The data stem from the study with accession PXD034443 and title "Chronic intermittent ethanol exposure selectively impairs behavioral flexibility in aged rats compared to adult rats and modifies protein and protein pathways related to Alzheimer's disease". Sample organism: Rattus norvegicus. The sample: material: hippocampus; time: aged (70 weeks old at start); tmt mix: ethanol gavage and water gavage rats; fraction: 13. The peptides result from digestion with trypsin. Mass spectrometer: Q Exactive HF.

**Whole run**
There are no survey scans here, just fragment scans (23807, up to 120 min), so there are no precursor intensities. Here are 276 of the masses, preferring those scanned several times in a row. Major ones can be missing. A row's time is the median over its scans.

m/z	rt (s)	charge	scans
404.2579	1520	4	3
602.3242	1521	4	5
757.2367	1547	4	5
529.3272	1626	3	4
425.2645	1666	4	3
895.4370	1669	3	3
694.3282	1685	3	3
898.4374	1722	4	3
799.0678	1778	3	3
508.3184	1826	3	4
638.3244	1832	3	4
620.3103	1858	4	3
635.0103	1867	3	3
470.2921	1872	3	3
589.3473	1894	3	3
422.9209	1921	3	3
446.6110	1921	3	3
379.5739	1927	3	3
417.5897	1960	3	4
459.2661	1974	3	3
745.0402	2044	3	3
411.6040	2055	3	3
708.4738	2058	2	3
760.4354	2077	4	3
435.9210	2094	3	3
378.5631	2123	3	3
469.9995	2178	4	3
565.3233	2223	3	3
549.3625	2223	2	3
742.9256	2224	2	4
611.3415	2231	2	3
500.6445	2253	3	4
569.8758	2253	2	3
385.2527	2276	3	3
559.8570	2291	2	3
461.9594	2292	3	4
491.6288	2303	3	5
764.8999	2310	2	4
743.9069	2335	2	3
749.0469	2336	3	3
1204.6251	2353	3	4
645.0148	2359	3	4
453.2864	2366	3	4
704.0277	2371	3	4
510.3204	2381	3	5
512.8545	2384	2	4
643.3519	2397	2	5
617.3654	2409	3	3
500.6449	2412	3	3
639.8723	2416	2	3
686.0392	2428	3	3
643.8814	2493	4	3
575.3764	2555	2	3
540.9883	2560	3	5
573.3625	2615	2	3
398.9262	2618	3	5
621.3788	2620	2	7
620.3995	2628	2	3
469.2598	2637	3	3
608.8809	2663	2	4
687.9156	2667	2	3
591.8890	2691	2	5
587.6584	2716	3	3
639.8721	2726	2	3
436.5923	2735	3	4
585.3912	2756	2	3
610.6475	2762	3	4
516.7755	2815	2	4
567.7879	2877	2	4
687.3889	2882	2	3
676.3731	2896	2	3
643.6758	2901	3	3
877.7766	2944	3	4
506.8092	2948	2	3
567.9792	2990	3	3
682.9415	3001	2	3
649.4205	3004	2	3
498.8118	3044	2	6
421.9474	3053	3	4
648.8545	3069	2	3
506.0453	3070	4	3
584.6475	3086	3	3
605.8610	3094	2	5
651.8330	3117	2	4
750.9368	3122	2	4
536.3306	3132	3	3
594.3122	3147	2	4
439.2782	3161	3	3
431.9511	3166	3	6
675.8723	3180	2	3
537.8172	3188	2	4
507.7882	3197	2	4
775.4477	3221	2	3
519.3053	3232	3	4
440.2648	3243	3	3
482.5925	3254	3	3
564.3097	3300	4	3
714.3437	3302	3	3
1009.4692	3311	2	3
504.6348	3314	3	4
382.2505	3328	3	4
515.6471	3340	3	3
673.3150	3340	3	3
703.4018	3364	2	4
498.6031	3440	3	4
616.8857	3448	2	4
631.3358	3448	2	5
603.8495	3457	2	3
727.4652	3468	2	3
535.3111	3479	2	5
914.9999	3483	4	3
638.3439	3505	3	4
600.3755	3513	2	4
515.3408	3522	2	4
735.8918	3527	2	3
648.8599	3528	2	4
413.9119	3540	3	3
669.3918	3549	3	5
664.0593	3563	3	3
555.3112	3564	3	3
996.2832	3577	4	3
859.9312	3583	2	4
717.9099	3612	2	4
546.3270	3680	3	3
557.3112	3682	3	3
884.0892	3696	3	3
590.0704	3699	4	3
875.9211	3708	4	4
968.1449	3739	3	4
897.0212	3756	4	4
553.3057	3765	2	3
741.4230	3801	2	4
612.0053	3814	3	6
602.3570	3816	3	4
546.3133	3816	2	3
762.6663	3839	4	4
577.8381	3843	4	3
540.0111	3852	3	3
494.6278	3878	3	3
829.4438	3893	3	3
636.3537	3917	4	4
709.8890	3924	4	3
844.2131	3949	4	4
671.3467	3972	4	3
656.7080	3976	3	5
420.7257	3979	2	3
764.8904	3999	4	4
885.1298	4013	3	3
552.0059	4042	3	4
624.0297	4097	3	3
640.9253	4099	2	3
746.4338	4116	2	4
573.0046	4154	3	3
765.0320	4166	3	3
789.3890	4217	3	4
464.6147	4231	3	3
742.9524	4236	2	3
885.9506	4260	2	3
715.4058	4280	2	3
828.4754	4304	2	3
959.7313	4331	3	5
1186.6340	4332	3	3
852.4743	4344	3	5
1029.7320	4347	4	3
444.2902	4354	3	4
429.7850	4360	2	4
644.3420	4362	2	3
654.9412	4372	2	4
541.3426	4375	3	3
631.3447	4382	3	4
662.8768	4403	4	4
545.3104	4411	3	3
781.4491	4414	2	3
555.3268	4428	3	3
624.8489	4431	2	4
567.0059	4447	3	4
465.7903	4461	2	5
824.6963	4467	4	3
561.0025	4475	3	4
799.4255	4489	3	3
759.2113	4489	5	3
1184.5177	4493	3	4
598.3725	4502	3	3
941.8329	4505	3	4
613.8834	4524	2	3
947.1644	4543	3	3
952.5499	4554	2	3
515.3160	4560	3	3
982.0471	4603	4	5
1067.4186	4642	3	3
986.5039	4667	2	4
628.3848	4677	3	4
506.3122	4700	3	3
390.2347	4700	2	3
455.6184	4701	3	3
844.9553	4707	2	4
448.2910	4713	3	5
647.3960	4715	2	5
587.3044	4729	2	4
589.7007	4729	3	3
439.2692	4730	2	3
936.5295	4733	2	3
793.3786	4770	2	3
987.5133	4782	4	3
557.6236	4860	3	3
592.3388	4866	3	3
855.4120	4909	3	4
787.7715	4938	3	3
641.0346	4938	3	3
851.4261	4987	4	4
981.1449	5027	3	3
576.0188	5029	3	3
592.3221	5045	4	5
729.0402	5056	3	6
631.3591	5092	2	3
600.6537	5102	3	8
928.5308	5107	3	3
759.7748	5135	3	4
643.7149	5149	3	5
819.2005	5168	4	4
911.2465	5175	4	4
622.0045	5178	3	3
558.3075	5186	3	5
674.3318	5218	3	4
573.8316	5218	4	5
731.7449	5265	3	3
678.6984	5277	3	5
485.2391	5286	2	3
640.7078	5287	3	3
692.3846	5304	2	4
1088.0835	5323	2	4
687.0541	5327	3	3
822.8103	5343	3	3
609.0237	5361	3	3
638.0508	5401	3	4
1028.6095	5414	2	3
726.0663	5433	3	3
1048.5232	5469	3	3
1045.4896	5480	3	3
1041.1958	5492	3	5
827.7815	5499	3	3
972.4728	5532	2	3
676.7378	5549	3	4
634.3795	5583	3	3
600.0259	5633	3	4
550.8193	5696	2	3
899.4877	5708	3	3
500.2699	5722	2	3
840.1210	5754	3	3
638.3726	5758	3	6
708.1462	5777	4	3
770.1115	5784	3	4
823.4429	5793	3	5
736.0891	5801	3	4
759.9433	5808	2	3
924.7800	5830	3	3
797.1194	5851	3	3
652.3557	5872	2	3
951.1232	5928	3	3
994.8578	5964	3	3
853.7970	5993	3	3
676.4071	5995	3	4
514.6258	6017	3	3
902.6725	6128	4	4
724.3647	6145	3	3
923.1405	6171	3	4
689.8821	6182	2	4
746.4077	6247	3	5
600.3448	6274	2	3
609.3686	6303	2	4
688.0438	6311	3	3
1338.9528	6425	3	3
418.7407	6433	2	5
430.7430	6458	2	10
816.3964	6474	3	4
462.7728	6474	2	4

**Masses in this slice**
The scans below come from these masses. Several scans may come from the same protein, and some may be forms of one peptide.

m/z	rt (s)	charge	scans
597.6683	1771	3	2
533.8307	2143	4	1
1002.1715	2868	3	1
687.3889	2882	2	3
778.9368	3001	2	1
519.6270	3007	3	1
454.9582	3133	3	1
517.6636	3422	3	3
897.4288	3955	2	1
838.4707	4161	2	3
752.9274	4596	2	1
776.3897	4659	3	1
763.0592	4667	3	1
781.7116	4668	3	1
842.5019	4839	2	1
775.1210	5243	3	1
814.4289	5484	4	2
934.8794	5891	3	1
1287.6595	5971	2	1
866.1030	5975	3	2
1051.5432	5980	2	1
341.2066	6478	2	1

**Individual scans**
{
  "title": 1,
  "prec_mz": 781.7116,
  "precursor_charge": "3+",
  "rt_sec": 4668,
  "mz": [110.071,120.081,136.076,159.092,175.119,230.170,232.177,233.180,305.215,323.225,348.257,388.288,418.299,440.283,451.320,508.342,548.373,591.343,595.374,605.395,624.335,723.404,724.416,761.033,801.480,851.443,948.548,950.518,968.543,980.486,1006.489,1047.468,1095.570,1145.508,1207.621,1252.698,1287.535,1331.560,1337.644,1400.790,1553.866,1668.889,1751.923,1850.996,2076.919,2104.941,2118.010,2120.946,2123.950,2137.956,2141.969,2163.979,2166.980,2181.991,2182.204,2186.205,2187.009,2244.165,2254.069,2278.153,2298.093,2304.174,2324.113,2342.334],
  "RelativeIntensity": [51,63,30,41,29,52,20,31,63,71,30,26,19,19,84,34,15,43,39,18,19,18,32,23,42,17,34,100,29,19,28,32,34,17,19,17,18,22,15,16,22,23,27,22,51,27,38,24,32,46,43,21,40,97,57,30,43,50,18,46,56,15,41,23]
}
Fragment ions:
y1 451.32
y2 508.34
y3 595.37
y4 724.42
y6 968.54
b5 851.44
b6 980.49
cleaved tag 305.22
Putative IDs:
  [TMTpro]-TTTNEELEDMLESGK[TMTpro], carrying a calcium ion in place of two protons (+37.947 Da) at an undetermined site: likely, 75%
Protein: Syntaxin-1B (Stx1b, P61265), if the peptide is right

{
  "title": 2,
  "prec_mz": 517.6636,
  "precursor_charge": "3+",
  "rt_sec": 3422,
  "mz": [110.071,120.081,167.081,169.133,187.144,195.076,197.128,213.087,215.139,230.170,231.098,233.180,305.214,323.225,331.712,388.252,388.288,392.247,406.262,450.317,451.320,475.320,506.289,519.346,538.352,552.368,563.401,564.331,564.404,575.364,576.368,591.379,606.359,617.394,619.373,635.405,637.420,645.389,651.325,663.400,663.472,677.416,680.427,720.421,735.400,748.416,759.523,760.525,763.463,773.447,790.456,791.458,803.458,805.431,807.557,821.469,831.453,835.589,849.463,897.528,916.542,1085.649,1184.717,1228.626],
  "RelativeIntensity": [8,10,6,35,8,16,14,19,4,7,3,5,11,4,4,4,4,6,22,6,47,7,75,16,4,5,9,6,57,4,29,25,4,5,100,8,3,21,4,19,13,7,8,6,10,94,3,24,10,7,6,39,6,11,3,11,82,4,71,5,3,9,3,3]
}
Fragment ions:
y1 451.32
y2 564.40
y3 663.47
y4 760.53
b1 406.26
b2 519.35
b3 576.37
b4 663.40
b5 791.46
b4-H2O 645.39
b5-H2O 773.45
a4 635.41
a5 763.46
cleaved tag 305.21
Putative IDs:
  [TMTpro]-TLGSQPVLK[TMTpro]: confident, 99%
Protein: Semaphorin-4A (Sema4a, A6J676)

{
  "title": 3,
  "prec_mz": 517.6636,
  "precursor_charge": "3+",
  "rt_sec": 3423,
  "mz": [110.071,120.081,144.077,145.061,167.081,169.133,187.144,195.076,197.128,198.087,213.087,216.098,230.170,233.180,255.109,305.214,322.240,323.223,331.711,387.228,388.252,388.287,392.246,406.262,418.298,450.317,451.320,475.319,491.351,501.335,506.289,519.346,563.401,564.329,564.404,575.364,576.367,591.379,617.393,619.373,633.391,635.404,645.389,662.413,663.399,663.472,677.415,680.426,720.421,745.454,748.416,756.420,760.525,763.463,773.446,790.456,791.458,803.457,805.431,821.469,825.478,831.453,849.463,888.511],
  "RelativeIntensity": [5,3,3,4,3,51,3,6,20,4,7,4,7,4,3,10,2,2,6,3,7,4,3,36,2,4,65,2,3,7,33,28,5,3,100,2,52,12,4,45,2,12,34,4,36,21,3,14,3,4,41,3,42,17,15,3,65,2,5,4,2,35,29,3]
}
The same precursor as scan 2 and at about the same time. Recurring here: that scan's b2, b3, b4, b5, y1, y2, y3 and y4.
Fragment ions:
y1 451.32
y2 564.40
y3 663.47
y4 760.53
b1 406.26
b2 519.35
b3 576.37
b4 663.40
b5 791.46
b6 888.51
b2-H2O 501.34
b4-H2O 645.39
b5-H2O 773.45
a2 491.35
a4 635.40
a5 763.46
int(GS) 145.06
int(PV-CO) 169.13
int(PV) 197.13
int(SQ-H2O) 198.09
int(SQ) 216.10
cleaved tag 305.21
Putative IDs:
  [TMTpro]-TLGSQPVLK[TMTpro]: confident, 99%
Protein: Semaphorin-4A (Sema4a, A6J676)

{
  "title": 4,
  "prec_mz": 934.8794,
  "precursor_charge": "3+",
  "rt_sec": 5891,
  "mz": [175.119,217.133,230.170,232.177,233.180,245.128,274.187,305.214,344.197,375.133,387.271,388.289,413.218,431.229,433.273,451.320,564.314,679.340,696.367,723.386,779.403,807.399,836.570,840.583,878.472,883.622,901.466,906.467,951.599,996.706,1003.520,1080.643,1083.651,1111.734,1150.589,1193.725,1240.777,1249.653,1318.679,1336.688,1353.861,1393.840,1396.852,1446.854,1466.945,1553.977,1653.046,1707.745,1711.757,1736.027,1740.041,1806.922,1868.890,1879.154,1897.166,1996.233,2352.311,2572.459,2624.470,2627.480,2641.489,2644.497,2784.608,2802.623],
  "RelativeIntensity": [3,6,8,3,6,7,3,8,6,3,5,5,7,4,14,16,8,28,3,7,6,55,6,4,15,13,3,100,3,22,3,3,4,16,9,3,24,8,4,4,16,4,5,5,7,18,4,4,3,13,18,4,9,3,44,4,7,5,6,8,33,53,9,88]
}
Fragment ions:
y1 451.32
y2 883.62
y3 996.71
y4 1111.73
y5 1240.78
y6 1353.86
y7 1466.95
y8 1553.98
y9 1653.05
y11 1897.17
y12 1996.23
b1 433.27
b2 564.31
b3 679.34
b4 807.40
b5 906.47
b6 1003.52
b7 1150.59
b8 1249.65
b9 1336.69
b13 1806.92
b15 2352.31
y11-H2O 1879.15
b9-H2O 1318.68
a4 779.40
a5 878.47
parent 2802.62
int(PF-CO) 217.13
int(PF) 245.13
int(VPF) 344.20
int(MDQ) 375.13
int(PFVS) 431.23
cleaved tag 305.21
Putative IDs:
  [TMTpro]-QMDQVPFVSLIEDLK[TMTpro]K[TMTpro]: confident, 99%
Protein: Kinectin 1 (Ktn1, A0A8I6AVJ5)

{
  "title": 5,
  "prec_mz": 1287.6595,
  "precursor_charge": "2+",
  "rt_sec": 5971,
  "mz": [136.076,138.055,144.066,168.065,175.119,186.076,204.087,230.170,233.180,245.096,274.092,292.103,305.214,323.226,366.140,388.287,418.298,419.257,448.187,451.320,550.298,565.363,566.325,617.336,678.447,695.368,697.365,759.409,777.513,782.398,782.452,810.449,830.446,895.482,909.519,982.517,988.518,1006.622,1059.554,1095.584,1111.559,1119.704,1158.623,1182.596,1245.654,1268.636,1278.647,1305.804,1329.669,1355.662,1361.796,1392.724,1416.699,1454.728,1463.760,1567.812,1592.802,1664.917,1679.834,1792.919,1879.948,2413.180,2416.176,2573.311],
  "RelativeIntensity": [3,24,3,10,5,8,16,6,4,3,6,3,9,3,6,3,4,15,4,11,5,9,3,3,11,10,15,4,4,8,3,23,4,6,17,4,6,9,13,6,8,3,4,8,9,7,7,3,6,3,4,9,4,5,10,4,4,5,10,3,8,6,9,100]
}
Fragment ions:
y1 175.12
y5 617.34
y7 759.41
y8 830.45
y10 988.52
y11 1059.55
y12 1158.62
y13 1245.65
y14 1392.72
y15 1463.76
y16 1592.80
y17 1679.83
y18 1792.92
y19 1879.95
b1 419.26
b2 566.33
b3 695.37
b4 782.40
b5 895.48
b6 982.52
b7 1111.56
b8 1182.60
b9 1329.67
b10 1416.70
parent-H2O 2+ 1278.65
cleaved tag 305.21
Putative IDs:
  [TMTpro]-NFESLSEAFSVASAAAALSQNR: confident, 99%
Protein: Dolichyl-diphosphooligosaccharide--protein glycosyltransferase subunit 2 (Rpn2, P25235)

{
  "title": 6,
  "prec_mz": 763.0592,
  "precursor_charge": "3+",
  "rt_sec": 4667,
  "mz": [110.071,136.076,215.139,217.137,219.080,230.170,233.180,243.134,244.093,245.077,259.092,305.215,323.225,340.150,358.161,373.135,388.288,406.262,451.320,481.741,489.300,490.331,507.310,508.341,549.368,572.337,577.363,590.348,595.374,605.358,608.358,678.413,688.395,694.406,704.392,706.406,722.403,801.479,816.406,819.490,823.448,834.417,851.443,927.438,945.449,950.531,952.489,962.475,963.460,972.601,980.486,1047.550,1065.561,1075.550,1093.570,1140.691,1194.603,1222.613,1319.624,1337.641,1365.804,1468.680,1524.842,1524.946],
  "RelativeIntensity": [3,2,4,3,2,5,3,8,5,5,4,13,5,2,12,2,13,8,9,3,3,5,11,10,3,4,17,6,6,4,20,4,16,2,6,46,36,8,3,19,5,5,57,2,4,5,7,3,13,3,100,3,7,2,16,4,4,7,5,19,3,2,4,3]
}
Fragment ions:
y1 451.32
y2 508.34
y3 595.37
y4 706.41
y5 819.49
y6 950.53
y7 1065.56
y8 1194.60
b1 406.26
b2 507.31
b3 608.36
b4 722.40
b5 851.44
b6 980.49
b7 1093.57
b8 1222.61
b9 1337.64
b10 1468.68
y2-H2O 490.33
y3-H2O 577.36
y4-H2O 688.40
y5-H2O 801.48
y7-H2O 1047.55
b2-H2O 489.30
b3-H2O 590.35
b4-H2O 704.39
b5-NH3 834.42
b6-H2O 962.48
b6-NH3 963.46
b7-H2O 1075.55
b9-H2O 1319.62
a4 694.41
a5 823.45
a6 952.49
int(EL-CO) 215.14
int(EL) 243.13
int(NE) 244.09
int(ED) 245.08
int(EE) 259.09
int(LED-H2O) 340.15
int(LED) 358.16
int(NEE) 373.14
cleaved tag 305.22
Putative IDs:
  [TMTpro]-TTTNEELEDMLE[Dehydrated]SGK[TMTpro]: possible, 45%
  [TMTpro]-TTTNEELEDMLES[Dehydrated]GK[TMTpro]: possible, 45%
Protein: Syntaxin-1B (Stx1b, P61265)

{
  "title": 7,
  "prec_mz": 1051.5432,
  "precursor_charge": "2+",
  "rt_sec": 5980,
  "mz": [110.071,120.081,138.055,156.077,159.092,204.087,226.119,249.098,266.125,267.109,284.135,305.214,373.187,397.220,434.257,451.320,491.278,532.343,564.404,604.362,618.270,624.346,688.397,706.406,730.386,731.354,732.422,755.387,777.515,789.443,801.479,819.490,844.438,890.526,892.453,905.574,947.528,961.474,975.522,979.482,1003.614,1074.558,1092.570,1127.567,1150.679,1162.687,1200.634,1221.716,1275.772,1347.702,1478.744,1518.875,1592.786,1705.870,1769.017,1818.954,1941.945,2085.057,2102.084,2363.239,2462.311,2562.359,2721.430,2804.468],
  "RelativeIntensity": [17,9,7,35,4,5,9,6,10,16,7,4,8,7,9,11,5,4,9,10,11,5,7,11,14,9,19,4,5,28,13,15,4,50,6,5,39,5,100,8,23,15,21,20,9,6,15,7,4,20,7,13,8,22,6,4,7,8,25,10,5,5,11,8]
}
Fragment ions:
y1 156.08
y2 284.14
y3 397.22
y5 624.35
y6 755.39
y9 1127.57
b1 434.26
b2 491.28
b3 604.36
b4 732.42
b5 789.44
b6 975.52
b8 1200.63
b9 1347.70
b10 1478.74
b11 1592.79
b12 1705.87
b13 1818.95
y2-H2O 266.13
y2-NH3 267.11
a6 947.53
parent 2102.08
int(PQ) 226.12
int(PQF) 373.19
int(PQFMN) 618.27
int(PQFMNL) 731.35
immonium H 110.07
immonium F 120.08
immonium W 159.09
cleaved tag 305.21
Putative IDs:
  [TMTpro]-EGLQGWPQFMNLLQH: confident, 99%
Protein: Importin 4 (Predicted), isoform CRA_b (Ipo4, A6KH24)

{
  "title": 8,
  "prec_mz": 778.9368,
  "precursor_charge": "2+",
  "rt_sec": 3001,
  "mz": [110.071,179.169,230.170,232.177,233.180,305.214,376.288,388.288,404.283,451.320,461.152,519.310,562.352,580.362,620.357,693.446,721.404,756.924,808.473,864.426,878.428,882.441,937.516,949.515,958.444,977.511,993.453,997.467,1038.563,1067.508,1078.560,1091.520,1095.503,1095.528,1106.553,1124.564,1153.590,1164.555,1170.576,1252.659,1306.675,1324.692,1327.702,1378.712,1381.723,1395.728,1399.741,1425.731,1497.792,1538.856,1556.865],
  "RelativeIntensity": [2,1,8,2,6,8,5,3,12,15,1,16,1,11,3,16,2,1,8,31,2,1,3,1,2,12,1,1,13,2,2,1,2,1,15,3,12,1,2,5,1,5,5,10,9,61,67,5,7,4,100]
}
Fragment ions:
y1 451.32
y2 580.36
y3 693.45
y4 808.47
y5 937.52
y6 1038.56
y7 1153.59
b1 404.28
b2 519.31
b3 620.36
b5 864.43
b6 977.51
b7 1106.55
y2-H2O 562.35
a1 376.29
a6 949.52
a7 1078.56
parent 1556.87
int(DTED) 461.15
cleaved tag 305.21
Putative IDs:
  [TMTpro]-VDTEDIEK[TMTpro]: confident, 99%
Protein: SUMO-activating enzyme subunit 1 (Sae1, Q6AXQ0)

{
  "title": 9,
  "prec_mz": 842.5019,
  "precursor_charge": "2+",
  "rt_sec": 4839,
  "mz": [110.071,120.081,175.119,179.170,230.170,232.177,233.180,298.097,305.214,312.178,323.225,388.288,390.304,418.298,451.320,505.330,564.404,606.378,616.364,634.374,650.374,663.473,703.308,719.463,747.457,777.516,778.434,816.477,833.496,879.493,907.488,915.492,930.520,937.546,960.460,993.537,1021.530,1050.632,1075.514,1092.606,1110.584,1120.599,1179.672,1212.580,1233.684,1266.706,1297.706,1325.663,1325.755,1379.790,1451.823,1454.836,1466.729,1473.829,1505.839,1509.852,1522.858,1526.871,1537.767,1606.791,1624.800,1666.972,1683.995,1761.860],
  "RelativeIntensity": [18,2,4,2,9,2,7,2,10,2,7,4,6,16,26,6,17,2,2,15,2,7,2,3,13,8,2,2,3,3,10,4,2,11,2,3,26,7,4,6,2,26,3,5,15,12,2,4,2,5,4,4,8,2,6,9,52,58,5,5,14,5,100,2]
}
Fragment ions:
y1 451.32
y2 564.40
y3 663.47
y4 777.52
y5 937.55
y6 1050.63
y7 1179.67
y8 1266.71
b1 418.30
b2 505.33
b3 634.37
b4 747.46
b5 907.49
b6 1021.53
b7 1120.60
b8 1233.68
b3-H2O 616.36
a1 390.30
a3 606.38
a4 719.46
a5 879.49
a6 993.54
a7 1092.61
parent-H2O 2+ 833.50
parent 1684.00
cleaved tag 305.21
Putative IDs:
  [TMTpro]-LSELC[Carbamidomethyl]NVLK[TMTpro]: confident, 99%
Protein: Importin 4 (Predicted), isoform CRA_b (Ipo4, A6KH24)

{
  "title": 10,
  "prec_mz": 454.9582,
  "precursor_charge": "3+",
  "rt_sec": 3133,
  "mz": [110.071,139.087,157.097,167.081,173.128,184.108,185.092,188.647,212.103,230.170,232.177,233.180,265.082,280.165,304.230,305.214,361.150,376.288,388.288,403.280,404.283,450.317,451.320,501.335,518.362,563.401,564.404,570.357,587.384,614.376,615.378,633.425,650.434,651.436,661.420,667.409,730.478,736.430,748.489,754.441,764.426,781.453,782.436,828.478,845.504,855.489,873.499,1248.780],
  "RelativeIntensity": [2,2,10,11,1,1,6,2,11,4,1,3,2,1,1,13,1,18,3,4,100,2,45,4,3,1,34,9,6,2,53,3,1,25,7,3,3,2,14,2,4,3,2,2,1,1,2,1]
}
Fragment ions:
y1 451.32
y2 564.40
y3 651.44
y4 748.49
b1 404.28
b2 501.34
b3 615.38
y3-H2O 633.43
y4-H2O 730.48
y5-NH3 845.50
b5-H2O 781.45
b5-NH3 782.44
a1 376.29
a3 587.38
int(PS-CO) 157.10
int(PS-H2O) 167.08
int(PN-CO) 184.11
int(PS) 185.09
int(PN) 212.10
cleaved tag 305.21
Putative IDs:
  [TMTpro]-VPNPSLK[TMTpro]: confident, 99%
Protein: Mapk-regulated corepressor-interacting protein 1 (Mcrip1, B0BN72)

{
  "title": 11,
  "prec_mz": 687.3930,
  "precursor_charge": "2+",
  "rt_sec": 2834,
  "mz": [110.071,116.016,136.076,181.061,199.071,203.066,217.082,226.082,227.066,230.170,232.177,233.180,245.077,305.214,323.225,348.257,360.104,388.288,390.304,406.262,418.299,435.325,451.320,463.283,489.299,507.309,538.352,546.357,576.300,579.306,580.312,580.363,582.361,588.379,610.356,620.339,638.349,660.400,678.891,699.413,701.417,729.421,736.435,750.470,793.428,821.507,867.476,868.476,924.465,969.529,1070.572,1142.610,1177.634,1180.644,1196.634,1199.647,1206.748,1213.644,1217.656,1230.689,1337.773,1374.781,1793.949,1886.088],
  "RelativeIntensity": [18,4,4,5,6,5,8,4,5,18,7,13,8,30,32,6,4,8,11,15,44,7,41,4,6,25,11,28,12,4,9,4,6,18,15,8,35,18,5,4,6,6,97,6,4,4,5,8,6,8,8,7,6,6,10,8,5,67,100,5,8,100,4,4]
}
Fragment ions:
y1 451.32
y2 582.36
y4 736.44
y5 867.48
b1 406.26
b2 507.31
b3 638.35
b2-H2O 489.30
b3-H2O 620.34
a3 610.36
cleaved tag 305.21
Putative IDs:
  [TMTpro]-TTMPGMK[TMTpro]: probable, 95%
Protein: Aminopeptidase-like 1 (Npepl1, A0A8I5Y6D5)

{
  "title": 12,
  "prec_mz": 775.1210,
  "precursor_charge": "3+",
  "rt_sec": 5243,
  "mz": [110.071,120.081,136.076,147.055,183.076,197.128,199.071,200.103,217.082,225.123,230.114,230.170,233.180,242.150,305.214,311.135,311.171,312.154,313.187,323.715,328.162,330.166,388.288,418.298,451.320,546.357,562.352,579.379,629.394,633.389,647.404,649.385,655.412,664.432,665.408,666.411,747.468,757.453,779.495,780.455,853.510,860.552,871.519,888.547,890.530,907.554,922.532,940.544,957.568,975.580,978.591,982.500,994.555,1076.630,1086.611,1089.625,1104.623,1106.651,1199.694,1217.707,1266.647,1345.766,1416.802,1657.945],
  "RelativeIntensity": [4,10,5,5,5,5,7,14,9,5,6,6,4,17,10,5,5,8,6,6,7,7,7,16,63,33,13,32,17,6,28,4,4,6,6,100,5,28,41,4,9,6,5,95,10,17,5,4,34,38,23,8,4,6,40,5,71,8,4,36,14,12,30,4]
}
Fragment ions:
y1 451.32
y2 579.38
y3 666.41
y4 779.50
y5 907.55
y6 978.59
y7 1106.65
b1 418.30
b2 546.36
b3 647.40
b5 888.55
b6 975.58
b7 1104.62
b8 1217.71
b9 1345.77
b10 1416.80
b12 1657.95
y2-NH3 562.35
y3-NH3 649.39
y5-NH3 890.53
y7-NH3 1089.63
b3-H2O 629.39
b4-H2O 757.45
b5-NH3 871.52
b6-H2O 957.57
b7-H2O 1086.61
b8-H2O 1199.69
a5 860.55
a7 1076.63
int(SE-H2O) 199.07
int(QA) 200.10
int(SE) 217.08
int(QT) 230.11
int(QL) 242.15
int(LSE-H2O) 312.15
int(LQA) 313.19
int(QAQ) 328.16
int(LSE) 330.17
cleaved tag 305.21
Putative IDs:
  [TMTpro]-LQTQLSELQAQLSQK[TMTpro]: confident, 99%
Protein: Nuclear mitotic apparatus protein 1 (Numa1, F1LW91)

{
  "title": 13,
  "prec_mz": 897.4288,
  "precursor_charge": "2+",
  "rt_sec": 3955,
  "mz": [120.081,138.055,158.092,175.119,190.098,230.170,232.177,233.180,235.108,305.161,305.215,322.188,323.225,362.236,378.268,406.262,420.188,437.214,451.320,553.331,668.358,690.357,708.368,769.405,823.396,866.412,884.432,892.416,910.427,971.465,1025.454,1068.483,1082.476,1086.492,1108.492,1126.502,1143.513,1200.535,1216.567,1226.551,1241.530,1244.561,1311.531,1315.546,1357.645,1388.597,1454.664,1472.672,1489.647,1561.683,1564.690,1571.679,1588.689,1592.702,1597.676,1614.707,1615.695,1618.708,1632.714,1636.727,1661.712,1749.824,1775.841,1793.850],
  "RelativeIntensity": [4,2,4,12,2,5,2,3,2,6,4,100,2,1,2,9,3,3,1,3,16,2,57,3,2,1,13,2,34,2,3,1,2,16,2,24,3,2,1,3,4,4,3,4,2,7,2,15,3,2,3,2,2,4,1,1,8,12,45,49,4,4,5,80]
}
Fragment ions:
y1 175.12
y2 322.19
y3 437.21
y6 708.37
y7 823.40
y8 910.43
y9 1025.45
y10 1126.50
y11 1241.53
y12 1388.60
b1 406.26
b2 553.33
b3 668.36
b4 769.41
b5 884.43
b6 971.47
b7 1086.49
b8 1143.51
b9 1244.56
b10 1357.65
b11 1472.67
y1-NH3 158.09
y2-NH3 305.16
y3-NH3 420.19
y6-H2O 690.36
y8-H2O 892.42
y10-H2O 1108.49
b7-H2O 1068.48
b9-H2O 1226.55
b11-H2O 1454.66
a1 378.27
a9 1216.57
parent 1793.85
immonium F 120.08
cleaved tag 305.22
Putative IDs:
  [TMTpro]-TFDTN[Deamidated]SDGTIDFR: confident, 99%
Protein: Neuron-specific calcium-binding protein hippocalcin (Hpca, P84076) (or a close relative)

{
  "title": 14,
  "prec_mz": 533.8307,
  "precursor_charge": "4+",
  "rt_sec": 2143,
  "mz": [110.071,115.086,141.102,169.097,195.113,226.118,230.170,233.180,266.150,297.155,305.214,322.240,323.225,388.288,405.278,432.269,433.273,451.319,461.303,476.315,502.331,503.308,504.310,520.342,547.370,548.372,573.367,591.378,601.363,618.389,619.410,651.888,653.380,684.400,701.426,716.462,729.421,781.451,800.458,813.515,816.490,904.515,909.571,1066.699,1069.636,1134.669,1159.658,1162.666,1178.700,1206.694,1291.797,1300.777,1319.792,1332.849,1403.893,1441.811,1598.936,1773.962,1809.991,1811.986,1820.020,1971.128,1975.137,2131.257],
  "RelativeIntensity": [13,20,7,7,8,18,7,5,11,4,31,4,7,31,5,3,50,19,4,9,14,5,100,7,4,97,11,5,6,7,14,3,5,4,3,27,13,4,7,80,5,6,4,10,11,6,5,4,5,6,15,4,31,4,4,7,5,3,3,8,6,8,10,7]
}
Fragment ions:
y1 451.32
y2 548.37
y3 619.41
y4 716.46
y5 813.52
y7 1332.85
y8 1403.89
b1 433.27
b2 504.31
b3 601.36
b4 729.42
b5 800.46
b7 1319.79
b7-NH3 2+ 651.89
a1 405.28
a2 476.32
a3 573.37
a4 701.43
a7 1291.80
int(AP-CO) 141.10
int(AP) 169.10
int(PP) 195.11
int(PQ) 226.12
int(PPA) 266.15
int(APQ) 297.16
int(SK[TMTpro]-H2O) 502.33
int(SK[TMTpro]) 520.34
int(ASK[TMTpro]) 591.38
int(PQASK[TMTpro]) 816.49
cleaved tag 305.21
Putative IDs:
  [TMTpro]-QAPQASK[TMTpro]PPAPK[TMTpro]: confident, 99%
Protein: Oxidation resistance protein 1 (Oxr1, A0A8I6A1T7)

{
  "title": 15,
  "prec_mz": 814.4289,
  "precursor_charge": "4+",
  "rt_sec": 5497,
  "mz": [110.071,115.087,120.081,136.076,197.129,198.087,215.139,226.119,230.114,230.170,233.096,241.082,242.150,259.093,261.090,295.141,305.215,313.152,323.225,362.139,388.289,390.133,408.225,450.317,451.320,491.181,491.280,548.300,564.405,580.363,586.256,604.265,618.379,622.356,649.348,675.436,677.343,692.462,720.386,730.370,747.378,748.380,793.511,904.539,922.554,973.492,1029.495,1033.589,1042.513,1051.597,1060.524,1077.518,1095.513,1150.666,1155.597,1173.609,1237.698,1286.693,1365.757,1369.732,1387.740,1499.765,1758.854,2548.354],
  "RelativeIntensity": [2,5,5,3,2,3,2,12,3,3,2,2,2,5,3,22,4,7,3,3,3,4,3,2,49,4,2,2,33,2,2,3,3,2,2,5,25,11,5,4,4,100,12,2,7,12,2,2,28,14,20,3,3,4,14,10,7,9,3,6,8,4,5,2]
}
Fragment ions:
y1 451.32
y2 564.41
y3 692.46
y4 793.51
y5 922.55
y6 1051.60
y7 1150.67
y8 1237.70
y9 1365.76
b2 491.28
b3 548.30
b4 677.34
b5 748.38
b7 973.49
b8 1060.52
b9 1173.61
b10 1286.69
b11 1387.74
y3-NH3 675.44
y5-H2O 904.54
y6-H2O 1033.59
b5-H2O 730.37
b8-H2O 1042.51
b9-H2O 1155.60
b11-H2O 1369.73
b14-H2O 1758.85
a4 649.35
a5 720.39
int(LT-H2O) 197.13
int(LT) 215.14
int(PQ) 226.12
int(TQ) 230.11
int(TM) 233.10
int(EE-H2O) 241.08
int(IQ) 242.15
int(EE) 259.09
int(ME) 261.09
int(PQS-H2O) 295.14
int(PQS) 313.15
int(TME) 362.14
int(MEE) 390.13
int(TMEE) 491.18
cleaved tag 305.22
Putative IDs:
  [TMTpro]-GEGEAPQSLLTMEEIQSVEETQIK[TMTpro]: confident, 99%
Protein: a variant or close relative of Beta-adrenergic receptor kinase 1 (Grk2, P26817)

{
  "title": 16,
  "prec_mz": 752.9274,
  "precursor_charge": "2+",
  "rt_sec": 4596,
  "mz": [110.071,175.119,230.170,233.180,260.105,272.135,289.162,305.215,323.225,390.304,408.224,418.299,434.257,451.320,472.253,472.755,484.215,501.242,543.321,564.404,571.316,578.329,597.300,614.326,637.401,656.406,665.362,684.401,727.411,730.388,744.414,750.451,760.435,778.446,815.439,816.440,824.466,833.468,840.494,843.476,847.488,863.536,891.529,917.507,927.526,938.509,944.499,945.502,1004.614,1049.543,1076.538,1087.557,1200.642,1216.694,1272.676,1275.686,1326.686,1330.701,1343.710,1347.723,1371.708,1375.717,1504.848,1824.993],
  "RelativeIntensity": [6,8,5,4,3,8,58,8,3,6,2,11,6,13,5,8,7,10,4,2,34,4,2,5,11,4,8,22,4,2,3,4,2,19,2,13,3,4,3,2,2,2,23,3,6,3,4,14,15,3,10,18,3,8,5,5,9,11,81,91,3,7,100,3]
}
Fragment ions:
y1 175.12
y2 289.16
y4 501.24
y5 614.33
y6 727.41
y7 840.49
y8 927.53
y9 1087.56
b1 418.30
b2 578.33
b3 665.36
b4 778.45
b5 891.53
b6 1004.61
b8 1216.69
y2-NH3 272.14
y4-NH3 484.22
y5-NH3 597.30
b4-H2O 760.44
a1 390.30
a4 750.45
a5 863.54
parent-NH3 2+ 744.41
parent 1504.85
cleaved tag 305.22
Putative IDs:
  [TMTpro]-IC[Carbamidomethyl]SLILPDNR: confident, 99%
Protein: Importin 4 (Predicted), isoform CRA_b (Ipo4, A6KH24)

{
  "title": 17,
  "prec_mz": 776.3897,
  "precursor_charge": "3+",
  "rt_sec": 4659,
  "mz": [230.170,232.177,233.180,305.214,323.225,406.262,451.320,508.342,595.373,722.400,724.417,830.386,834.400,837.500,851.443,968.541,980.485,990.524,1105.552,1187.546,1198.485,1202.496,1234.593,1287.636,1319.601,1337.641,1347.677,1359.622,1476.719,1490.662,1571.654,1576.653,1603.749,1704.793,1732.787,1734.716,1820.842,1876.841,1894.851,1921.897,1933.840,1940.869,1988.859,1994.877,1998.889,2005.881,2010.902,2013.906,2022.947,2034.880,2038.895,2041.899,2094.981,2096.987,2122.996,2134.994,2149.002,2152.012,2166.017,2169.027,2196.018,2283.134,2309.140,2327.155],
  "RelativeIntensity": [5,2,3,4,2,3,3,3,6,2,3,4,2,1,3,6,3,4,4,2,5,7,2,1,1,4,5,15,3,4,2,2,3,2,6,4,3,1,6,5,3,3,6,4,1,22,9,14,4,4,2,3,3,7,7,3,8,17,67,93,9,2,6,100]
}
Fragment ions:
y1 451.32
y2 508.34
y3 595.37
y4 724.42
y5 837.50
y6 968.54
y7 1105.55
y8 1234.59
y9 1347.68
y10 1476.72
y13 1820.84
y14 1921.90
b1 406.26
b4 722.40
b5 851.44
b6 980.49
b9 1359.62
b10 1490.66
b11 1603.75
b12 1732.79
b14 1876.84
a12 1704.79
parent 2327.16
cleaved tag 305.21
Putative IDs:
  [TMTpro]-TTTNEELEDMLESGK[TMTpro] and a sodium ion in place of a proton (+21.982 Da), position not fixed by the fragments: probable, 90%
Protein: Syntaxin-1B (Stx1b, P61265)

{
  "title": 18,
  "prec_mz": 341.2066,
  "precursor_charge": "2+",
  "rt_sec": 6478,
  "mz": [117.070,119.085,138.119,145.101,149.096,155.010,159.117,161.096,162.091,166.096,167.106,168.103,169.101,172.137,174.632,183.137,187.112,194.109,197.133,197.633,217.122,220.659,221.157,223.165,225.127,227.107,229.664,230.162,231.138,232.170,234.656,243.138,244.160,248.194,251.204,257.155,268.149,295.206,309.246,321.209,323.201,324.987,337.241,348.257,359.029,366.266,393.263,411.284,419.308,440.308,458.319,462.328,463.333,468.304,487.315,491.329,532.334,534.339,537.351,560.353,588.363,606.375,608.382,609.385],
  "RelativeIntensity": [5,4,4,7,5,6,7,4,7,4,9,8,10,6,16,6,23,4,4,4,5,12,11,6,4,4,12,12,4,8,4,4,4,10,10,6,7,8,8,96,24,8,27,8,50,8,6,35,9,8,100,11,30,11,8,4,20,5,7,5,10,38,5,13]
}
Fragment ions: -
Putative IDs: unknown

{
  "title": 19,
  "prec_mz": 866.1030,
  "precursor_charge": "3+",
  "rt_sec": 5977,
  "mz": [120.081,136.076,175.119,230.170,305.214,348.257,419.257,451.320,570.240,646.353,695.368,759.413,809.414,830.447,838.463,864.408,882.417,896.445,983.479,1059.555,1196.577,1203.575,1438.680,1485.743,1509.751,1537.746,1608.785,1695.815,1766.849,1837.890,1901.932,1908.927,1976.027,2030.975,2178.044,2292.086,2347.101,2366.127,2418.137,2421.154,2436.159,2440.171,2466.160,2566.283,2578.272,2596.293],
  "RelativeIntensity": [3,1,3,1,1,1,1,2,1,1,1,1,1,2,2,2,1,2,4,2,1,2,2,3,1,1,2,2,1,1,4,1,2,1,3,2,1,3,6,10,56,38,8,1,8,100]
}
Fragment ions:
y1 175.12
y7 759.41
y8 830.45
y11 1059.56
y19 1901.93
y20 2030.98
y21 2178.04
b1 419.26
b3 695.37
b10 1438.68
b11 1537.75
b12 1608.79
b13 1695.82
b14 1766.85
b15 1837.89
b16 1908.93
a11 1509.75
parent 2596.29
immonium F 120.08
cleaved tag 305.21
Putative IDs:
  [TMTpro]-NFESLSEAFSVASAAAALSQNR + a sodium ion in place of a proton (+21.982 Da) (site open): possible, 40%
Protein: Dolichyl-diphosphooligosaccharide--protein glycosyltransferase subunit 2 (Rpn2, P25235), if the peptide is right

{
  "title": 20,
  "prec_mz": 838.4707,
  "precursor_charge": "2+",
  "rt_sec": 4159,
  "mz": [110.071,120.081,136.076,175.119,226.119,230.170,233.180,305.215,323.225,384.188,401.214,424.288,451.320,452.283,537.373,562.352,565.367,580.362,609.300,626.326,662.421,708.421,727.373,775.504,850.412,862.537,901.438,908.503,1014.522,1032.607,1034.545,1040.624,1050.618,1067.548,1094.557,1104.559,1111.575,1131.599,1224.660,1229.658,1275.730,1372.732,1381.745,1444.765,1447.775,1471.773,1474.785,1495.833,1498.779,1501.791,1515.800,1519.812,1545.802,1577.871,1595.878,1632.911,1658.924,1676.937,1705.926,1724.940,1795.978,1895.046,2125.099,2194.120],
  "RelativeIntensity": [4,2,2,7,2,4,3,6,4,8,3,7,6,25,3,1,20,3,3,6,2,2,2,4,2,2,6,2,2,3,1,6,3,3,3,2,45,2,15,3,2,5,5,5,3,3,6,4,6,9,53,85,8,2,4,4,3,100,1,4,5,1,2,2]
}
Fragment ions:
y1 175.12
y3 401.21
y5 626.33
y6 727.37
y8 901.44
y9 1014.52
y10 1111.58
y11 1224.66
b1 452.28
b2 565.37
b3 662.42
b4 775.50
b5 862.54
b7 1050.62
b9 1275.73
y3-NH3 384.19
y5-NH3 609.30
y10-NH3 1094.56
b7-H2O 1032.61
a1 424.29
a2 537.37
immonium F 120.08
cleaved tag 305.22
Putative IDs:
  [TMTpro]-FLPISSTPQPER: confident, 99%
Protein: Spire-type actin nucleation factor 1 (Spire1, A0A0G2JZR0)

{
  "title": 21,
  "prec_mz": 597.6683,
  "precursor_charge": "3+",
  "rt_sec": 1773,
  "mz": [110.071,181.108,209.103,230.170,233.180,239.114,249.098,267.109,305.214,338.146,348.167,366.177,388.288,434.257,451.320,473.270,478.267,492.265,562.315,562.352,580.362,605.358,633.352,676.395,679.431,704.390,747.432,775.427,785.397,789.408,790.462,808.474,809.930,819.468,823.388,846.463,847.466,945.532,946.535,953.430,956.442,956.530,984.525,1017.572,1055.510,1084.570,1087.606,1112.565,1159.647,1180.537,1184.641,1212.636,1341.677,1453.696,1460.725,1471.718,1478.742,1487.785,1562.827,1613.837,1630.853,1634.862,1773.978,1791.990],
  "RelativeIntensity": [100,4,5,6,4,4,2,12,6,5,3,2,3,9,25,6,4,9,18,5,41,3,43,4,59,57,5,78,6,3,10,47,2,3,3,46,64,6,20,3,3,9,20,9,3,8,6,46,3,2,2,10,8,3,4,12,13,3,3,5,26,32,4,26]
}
Fragment ions:
y1 451.32
y2 580.36
y3 679.43
y4 808.47
y5 945.53
y5 2+ 473.27
y7 1087.61
b1 434.26
b2 562.32
b3 633.35
b4 704.39
b5 775.43
b6 846.46
b7 2+ 492.27
b8 1112.57
y2-H2O 562.35
y4-H2O 790.46
a3 605.36
a4 676.40
a5 747.43
a8 1084.57
int(AH-CO) 181.11
int(AH) 209.10
int(HE-CO) 239.11
int(HE-H2O) 249.10
int(HE) 267.11
int(AHE) 338.15
int(HEV-H2O) 348.17
int(HEV) 366.18
immonium H 110.07
cleaved tag 305.21
Putative IDs:
  [TMTpro]-EQAAAAHEVEK[TMTpro]: confident, 99%
Protein: Kinectin 1 (Ktn1, A0A8I6AVJ5)

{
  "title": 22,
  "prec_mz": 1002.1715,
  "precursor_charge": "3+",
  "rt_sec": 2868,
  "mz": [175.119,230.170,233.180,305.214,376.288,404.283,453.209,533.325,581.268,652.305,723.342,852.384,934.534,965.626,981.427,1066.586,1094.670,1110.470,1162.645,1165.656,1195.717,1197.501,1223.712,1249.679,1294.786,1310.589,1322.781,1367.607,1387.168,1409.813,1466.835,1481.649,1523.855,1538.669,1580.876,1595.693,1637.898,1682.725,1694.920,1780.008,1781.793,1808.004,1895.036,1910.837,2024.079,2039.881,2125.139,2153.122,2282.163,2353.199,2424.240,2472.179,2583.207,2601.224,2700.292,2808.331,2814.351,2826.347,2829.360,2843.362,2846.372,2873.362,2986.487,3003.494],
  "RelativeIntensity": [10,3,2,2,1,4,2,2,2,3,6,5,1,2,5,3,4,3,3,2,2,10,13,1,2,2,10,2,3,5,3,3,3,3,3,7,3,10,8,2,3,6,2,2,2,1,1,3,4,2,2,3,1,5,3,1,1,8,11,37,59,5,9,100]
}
Fragment ions:
y1 175.12
y3 453.21
y4 581.27
y5 652.31
y6 723.34
y7 852.38
y8 981.43
y9 1110.47
y10 1197.50
y11 1310.59
y12 1367.61
y14 1481.65
y15 1538.67
y16 1595.69
y17 1682.73
y18 1781.79
y19 1910.84
y20 2039.88
y21 2472.18
y22 2601.22
b1 404.28
b2 533.33
b3 965.63
b4 1094.67
b5 1223.71
b6 1322.78
b7 1409.81
b8 1466.84
b9 1523.86
b10 1580.88
b11 1637.90
b12 1694.92
b13 1808.00
b14 1895.04
b15 2024.08
b16 2153.12
b17 2282.16
b18 2353.20
b19 2424.24
y22-H2O 2583.21
a1 376.29
a5 1195.72
a6 1294.79
a13 1780.01
a16 2125.14
cleaved tag 305.21
Putative IDs:
  [TMTpro]-VEK[TMTpro]EEVSGGGGGISEEEAAQYDR: confident, 99%
Protein: SUMO-activating enzyme subunit 1 (Sae1, Q6AXQ0)

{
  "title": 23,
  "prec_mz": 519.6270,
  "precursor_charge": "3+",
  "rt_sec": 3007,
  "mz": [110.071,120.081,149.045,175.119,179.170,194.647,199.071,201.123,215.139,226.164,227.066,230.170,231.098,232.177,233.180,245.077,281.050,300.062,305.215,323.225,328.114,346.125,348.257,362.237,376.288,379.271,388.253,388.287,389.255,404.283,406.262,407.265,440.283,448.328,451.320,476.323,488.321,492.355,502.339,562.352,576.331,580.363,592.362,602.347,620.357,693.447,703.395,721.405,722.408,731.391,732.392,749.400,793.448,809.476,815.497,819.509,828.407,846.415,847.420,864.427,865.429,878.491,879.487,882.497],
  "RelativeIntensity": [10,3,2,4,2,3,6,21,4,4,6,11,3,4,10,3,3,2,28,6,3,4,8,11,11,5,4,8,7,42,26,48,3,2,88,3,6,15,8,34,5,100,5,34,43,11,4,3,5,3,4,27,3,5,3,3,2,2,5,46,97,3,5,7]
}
The same neutral mass as scan 8, at another charge and at about the same time. Recurring here: that scan's b1, b3, b5, y1, y2 and y3.
Fragment ions:
y1 451.32
y1 2+ 226.16
y2 580.36
y3 693.45
b1 404.28
b3 620.36
b4 749.40
b5 864.43
y2-H2O 562.35
b3-H2O 602.35
b4-H2O 731.39
b5-H2O 846.42
a1 376.29
a3 592.36
a4 721.41
int(ED-H2O) 227.07
int(TE) 231.10
int(ED) 245.08
int(DTE-H2O) 328.11
int(DTE) 346.13
cleaved tag 305.22
Putative IDs:
  [TMTpro]-VDTEDIEK[TMTpro]: confident, 98%
Protein: SUMO-activating enzyme subunit 1 (Sae1, Q6AXQ0)

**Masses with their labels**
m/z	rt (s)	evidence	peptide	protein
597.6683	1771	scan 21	[TMTpro]-EQAAAAHEVEK[TMTpro]	Ktn1
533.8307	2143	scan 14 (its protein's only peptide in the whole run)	[TMTpro]-QAPQASK[TMTpro]PPAPK[TMTpro]	Oxr1 (rests on one peptide)
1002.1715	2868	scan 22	[TMTpro]-VEK[TMTpro]EEVSGGGGGISEEEAAQYDR	Sae1
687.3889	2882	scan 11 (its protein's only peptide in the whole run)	[TMTpro]-TTMPGMK[TMTpro]	Npepl1 (rests on one peptide)
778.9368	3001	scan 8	[TMTpro]-VDTEDIEK[TMTpro]	Sae1
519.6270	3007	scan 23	[TMTpro]-VDTEDIEK[TMTpro]	Sae1
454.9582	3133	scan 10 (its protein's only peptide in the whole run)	[TMTpro]-VPNPSLK[TMTpro]	Mcrip1 (rests on one peptide)
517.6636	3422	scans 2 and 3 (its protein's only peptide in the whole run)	[TMTpro]-TLGSQPVLK[TMTpro]	Sema4a (rests on one peptide)
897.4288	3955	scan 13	[TMTpro]-TFDTN[Deamidated]SDGTIDFR	Hpca (or a close relative)
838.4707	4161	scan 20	[TMTpro]-FLPISSTPQPER	Spire1
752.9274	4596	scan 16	[TMTpro]-IC[Carbamidomethyl]SLILPDNR	Ipo4
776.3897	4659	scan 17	[TMTpro]-TTTNEELEDMLESGK[TMTpro] with a sodium ion in place of a proton (+21.982 Da); the site is not settled	Stx1b
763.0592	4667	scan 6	[TMTpro]-TTTNEELEDMLE[Dehydrated]SGK[TMTpro] (site uncertain)	Stx1b
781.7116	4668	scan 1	[TMTpro]-TTTNEELEDMLESGK[TMTpro] with a calcium ion in place of two protons (+37.947 Da); the site is not settled (uncertain)	Stx1b, if the peptide is right
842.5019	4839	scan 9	[TMTpro]-LSELC[Carbamidomethyl]NVLK[TMTpro]	Ipo4
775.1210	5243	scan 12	[TMTpro]-LQTQLSELQAQLSQK[TMTpro]	Numa1
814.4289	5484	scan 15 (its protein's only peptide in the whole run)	[TMTpro]-GEGEAPQSLLTMEEIQSVEETQIK[TMTpro]	a variant or close relative of Grk2 (rests on one peptide)
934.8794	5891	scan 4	[TMTpro]-QMDQVPFVSLIEDLK[TMTpro]K[TMTpro]	Ktn1
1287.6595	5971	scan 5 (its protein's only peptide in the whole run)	[TMTpro]-NFESLSEAFSVASAAAALSQNR	Rpn2 (rests on one peptide)
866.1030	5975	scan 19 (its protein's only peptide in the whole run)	[TMTpro]-NFESLSEAFSVASAAAALSQNR, carrying a sodium ion in place of a proton (+21.982 Da) at an undetermined site (only a guess)	Rpn2, if the peptide is right (rests on one peptide)
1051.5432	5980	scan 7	[TMTpro]-EGLQGWPQFMNLLQH	Ipo4
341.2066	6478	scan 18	no label	-

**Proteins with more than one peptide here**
- Scans 4 and 21: 2 peptides of Kinectin 1 (Ktn1, A0A8I6AVJ5). These scans cover residues 662-672 and 788-803 of its 1302 residues.
- Scans 7, 9 and 16: 3 peptides of Importin 4 (Predicted), isoform CRA_b (Ipo4, A6KH24). These scans cover residues 111-125, 794-802 and 1026-1035 of its 1081 residues.
- Scans 8, 22 and 23: 2 peptides of SUMO-activating enzyme subunit 1 (Sae1, Q6AXQ0). These scans cover residues 2-24 and 113-120 of its 349 residues.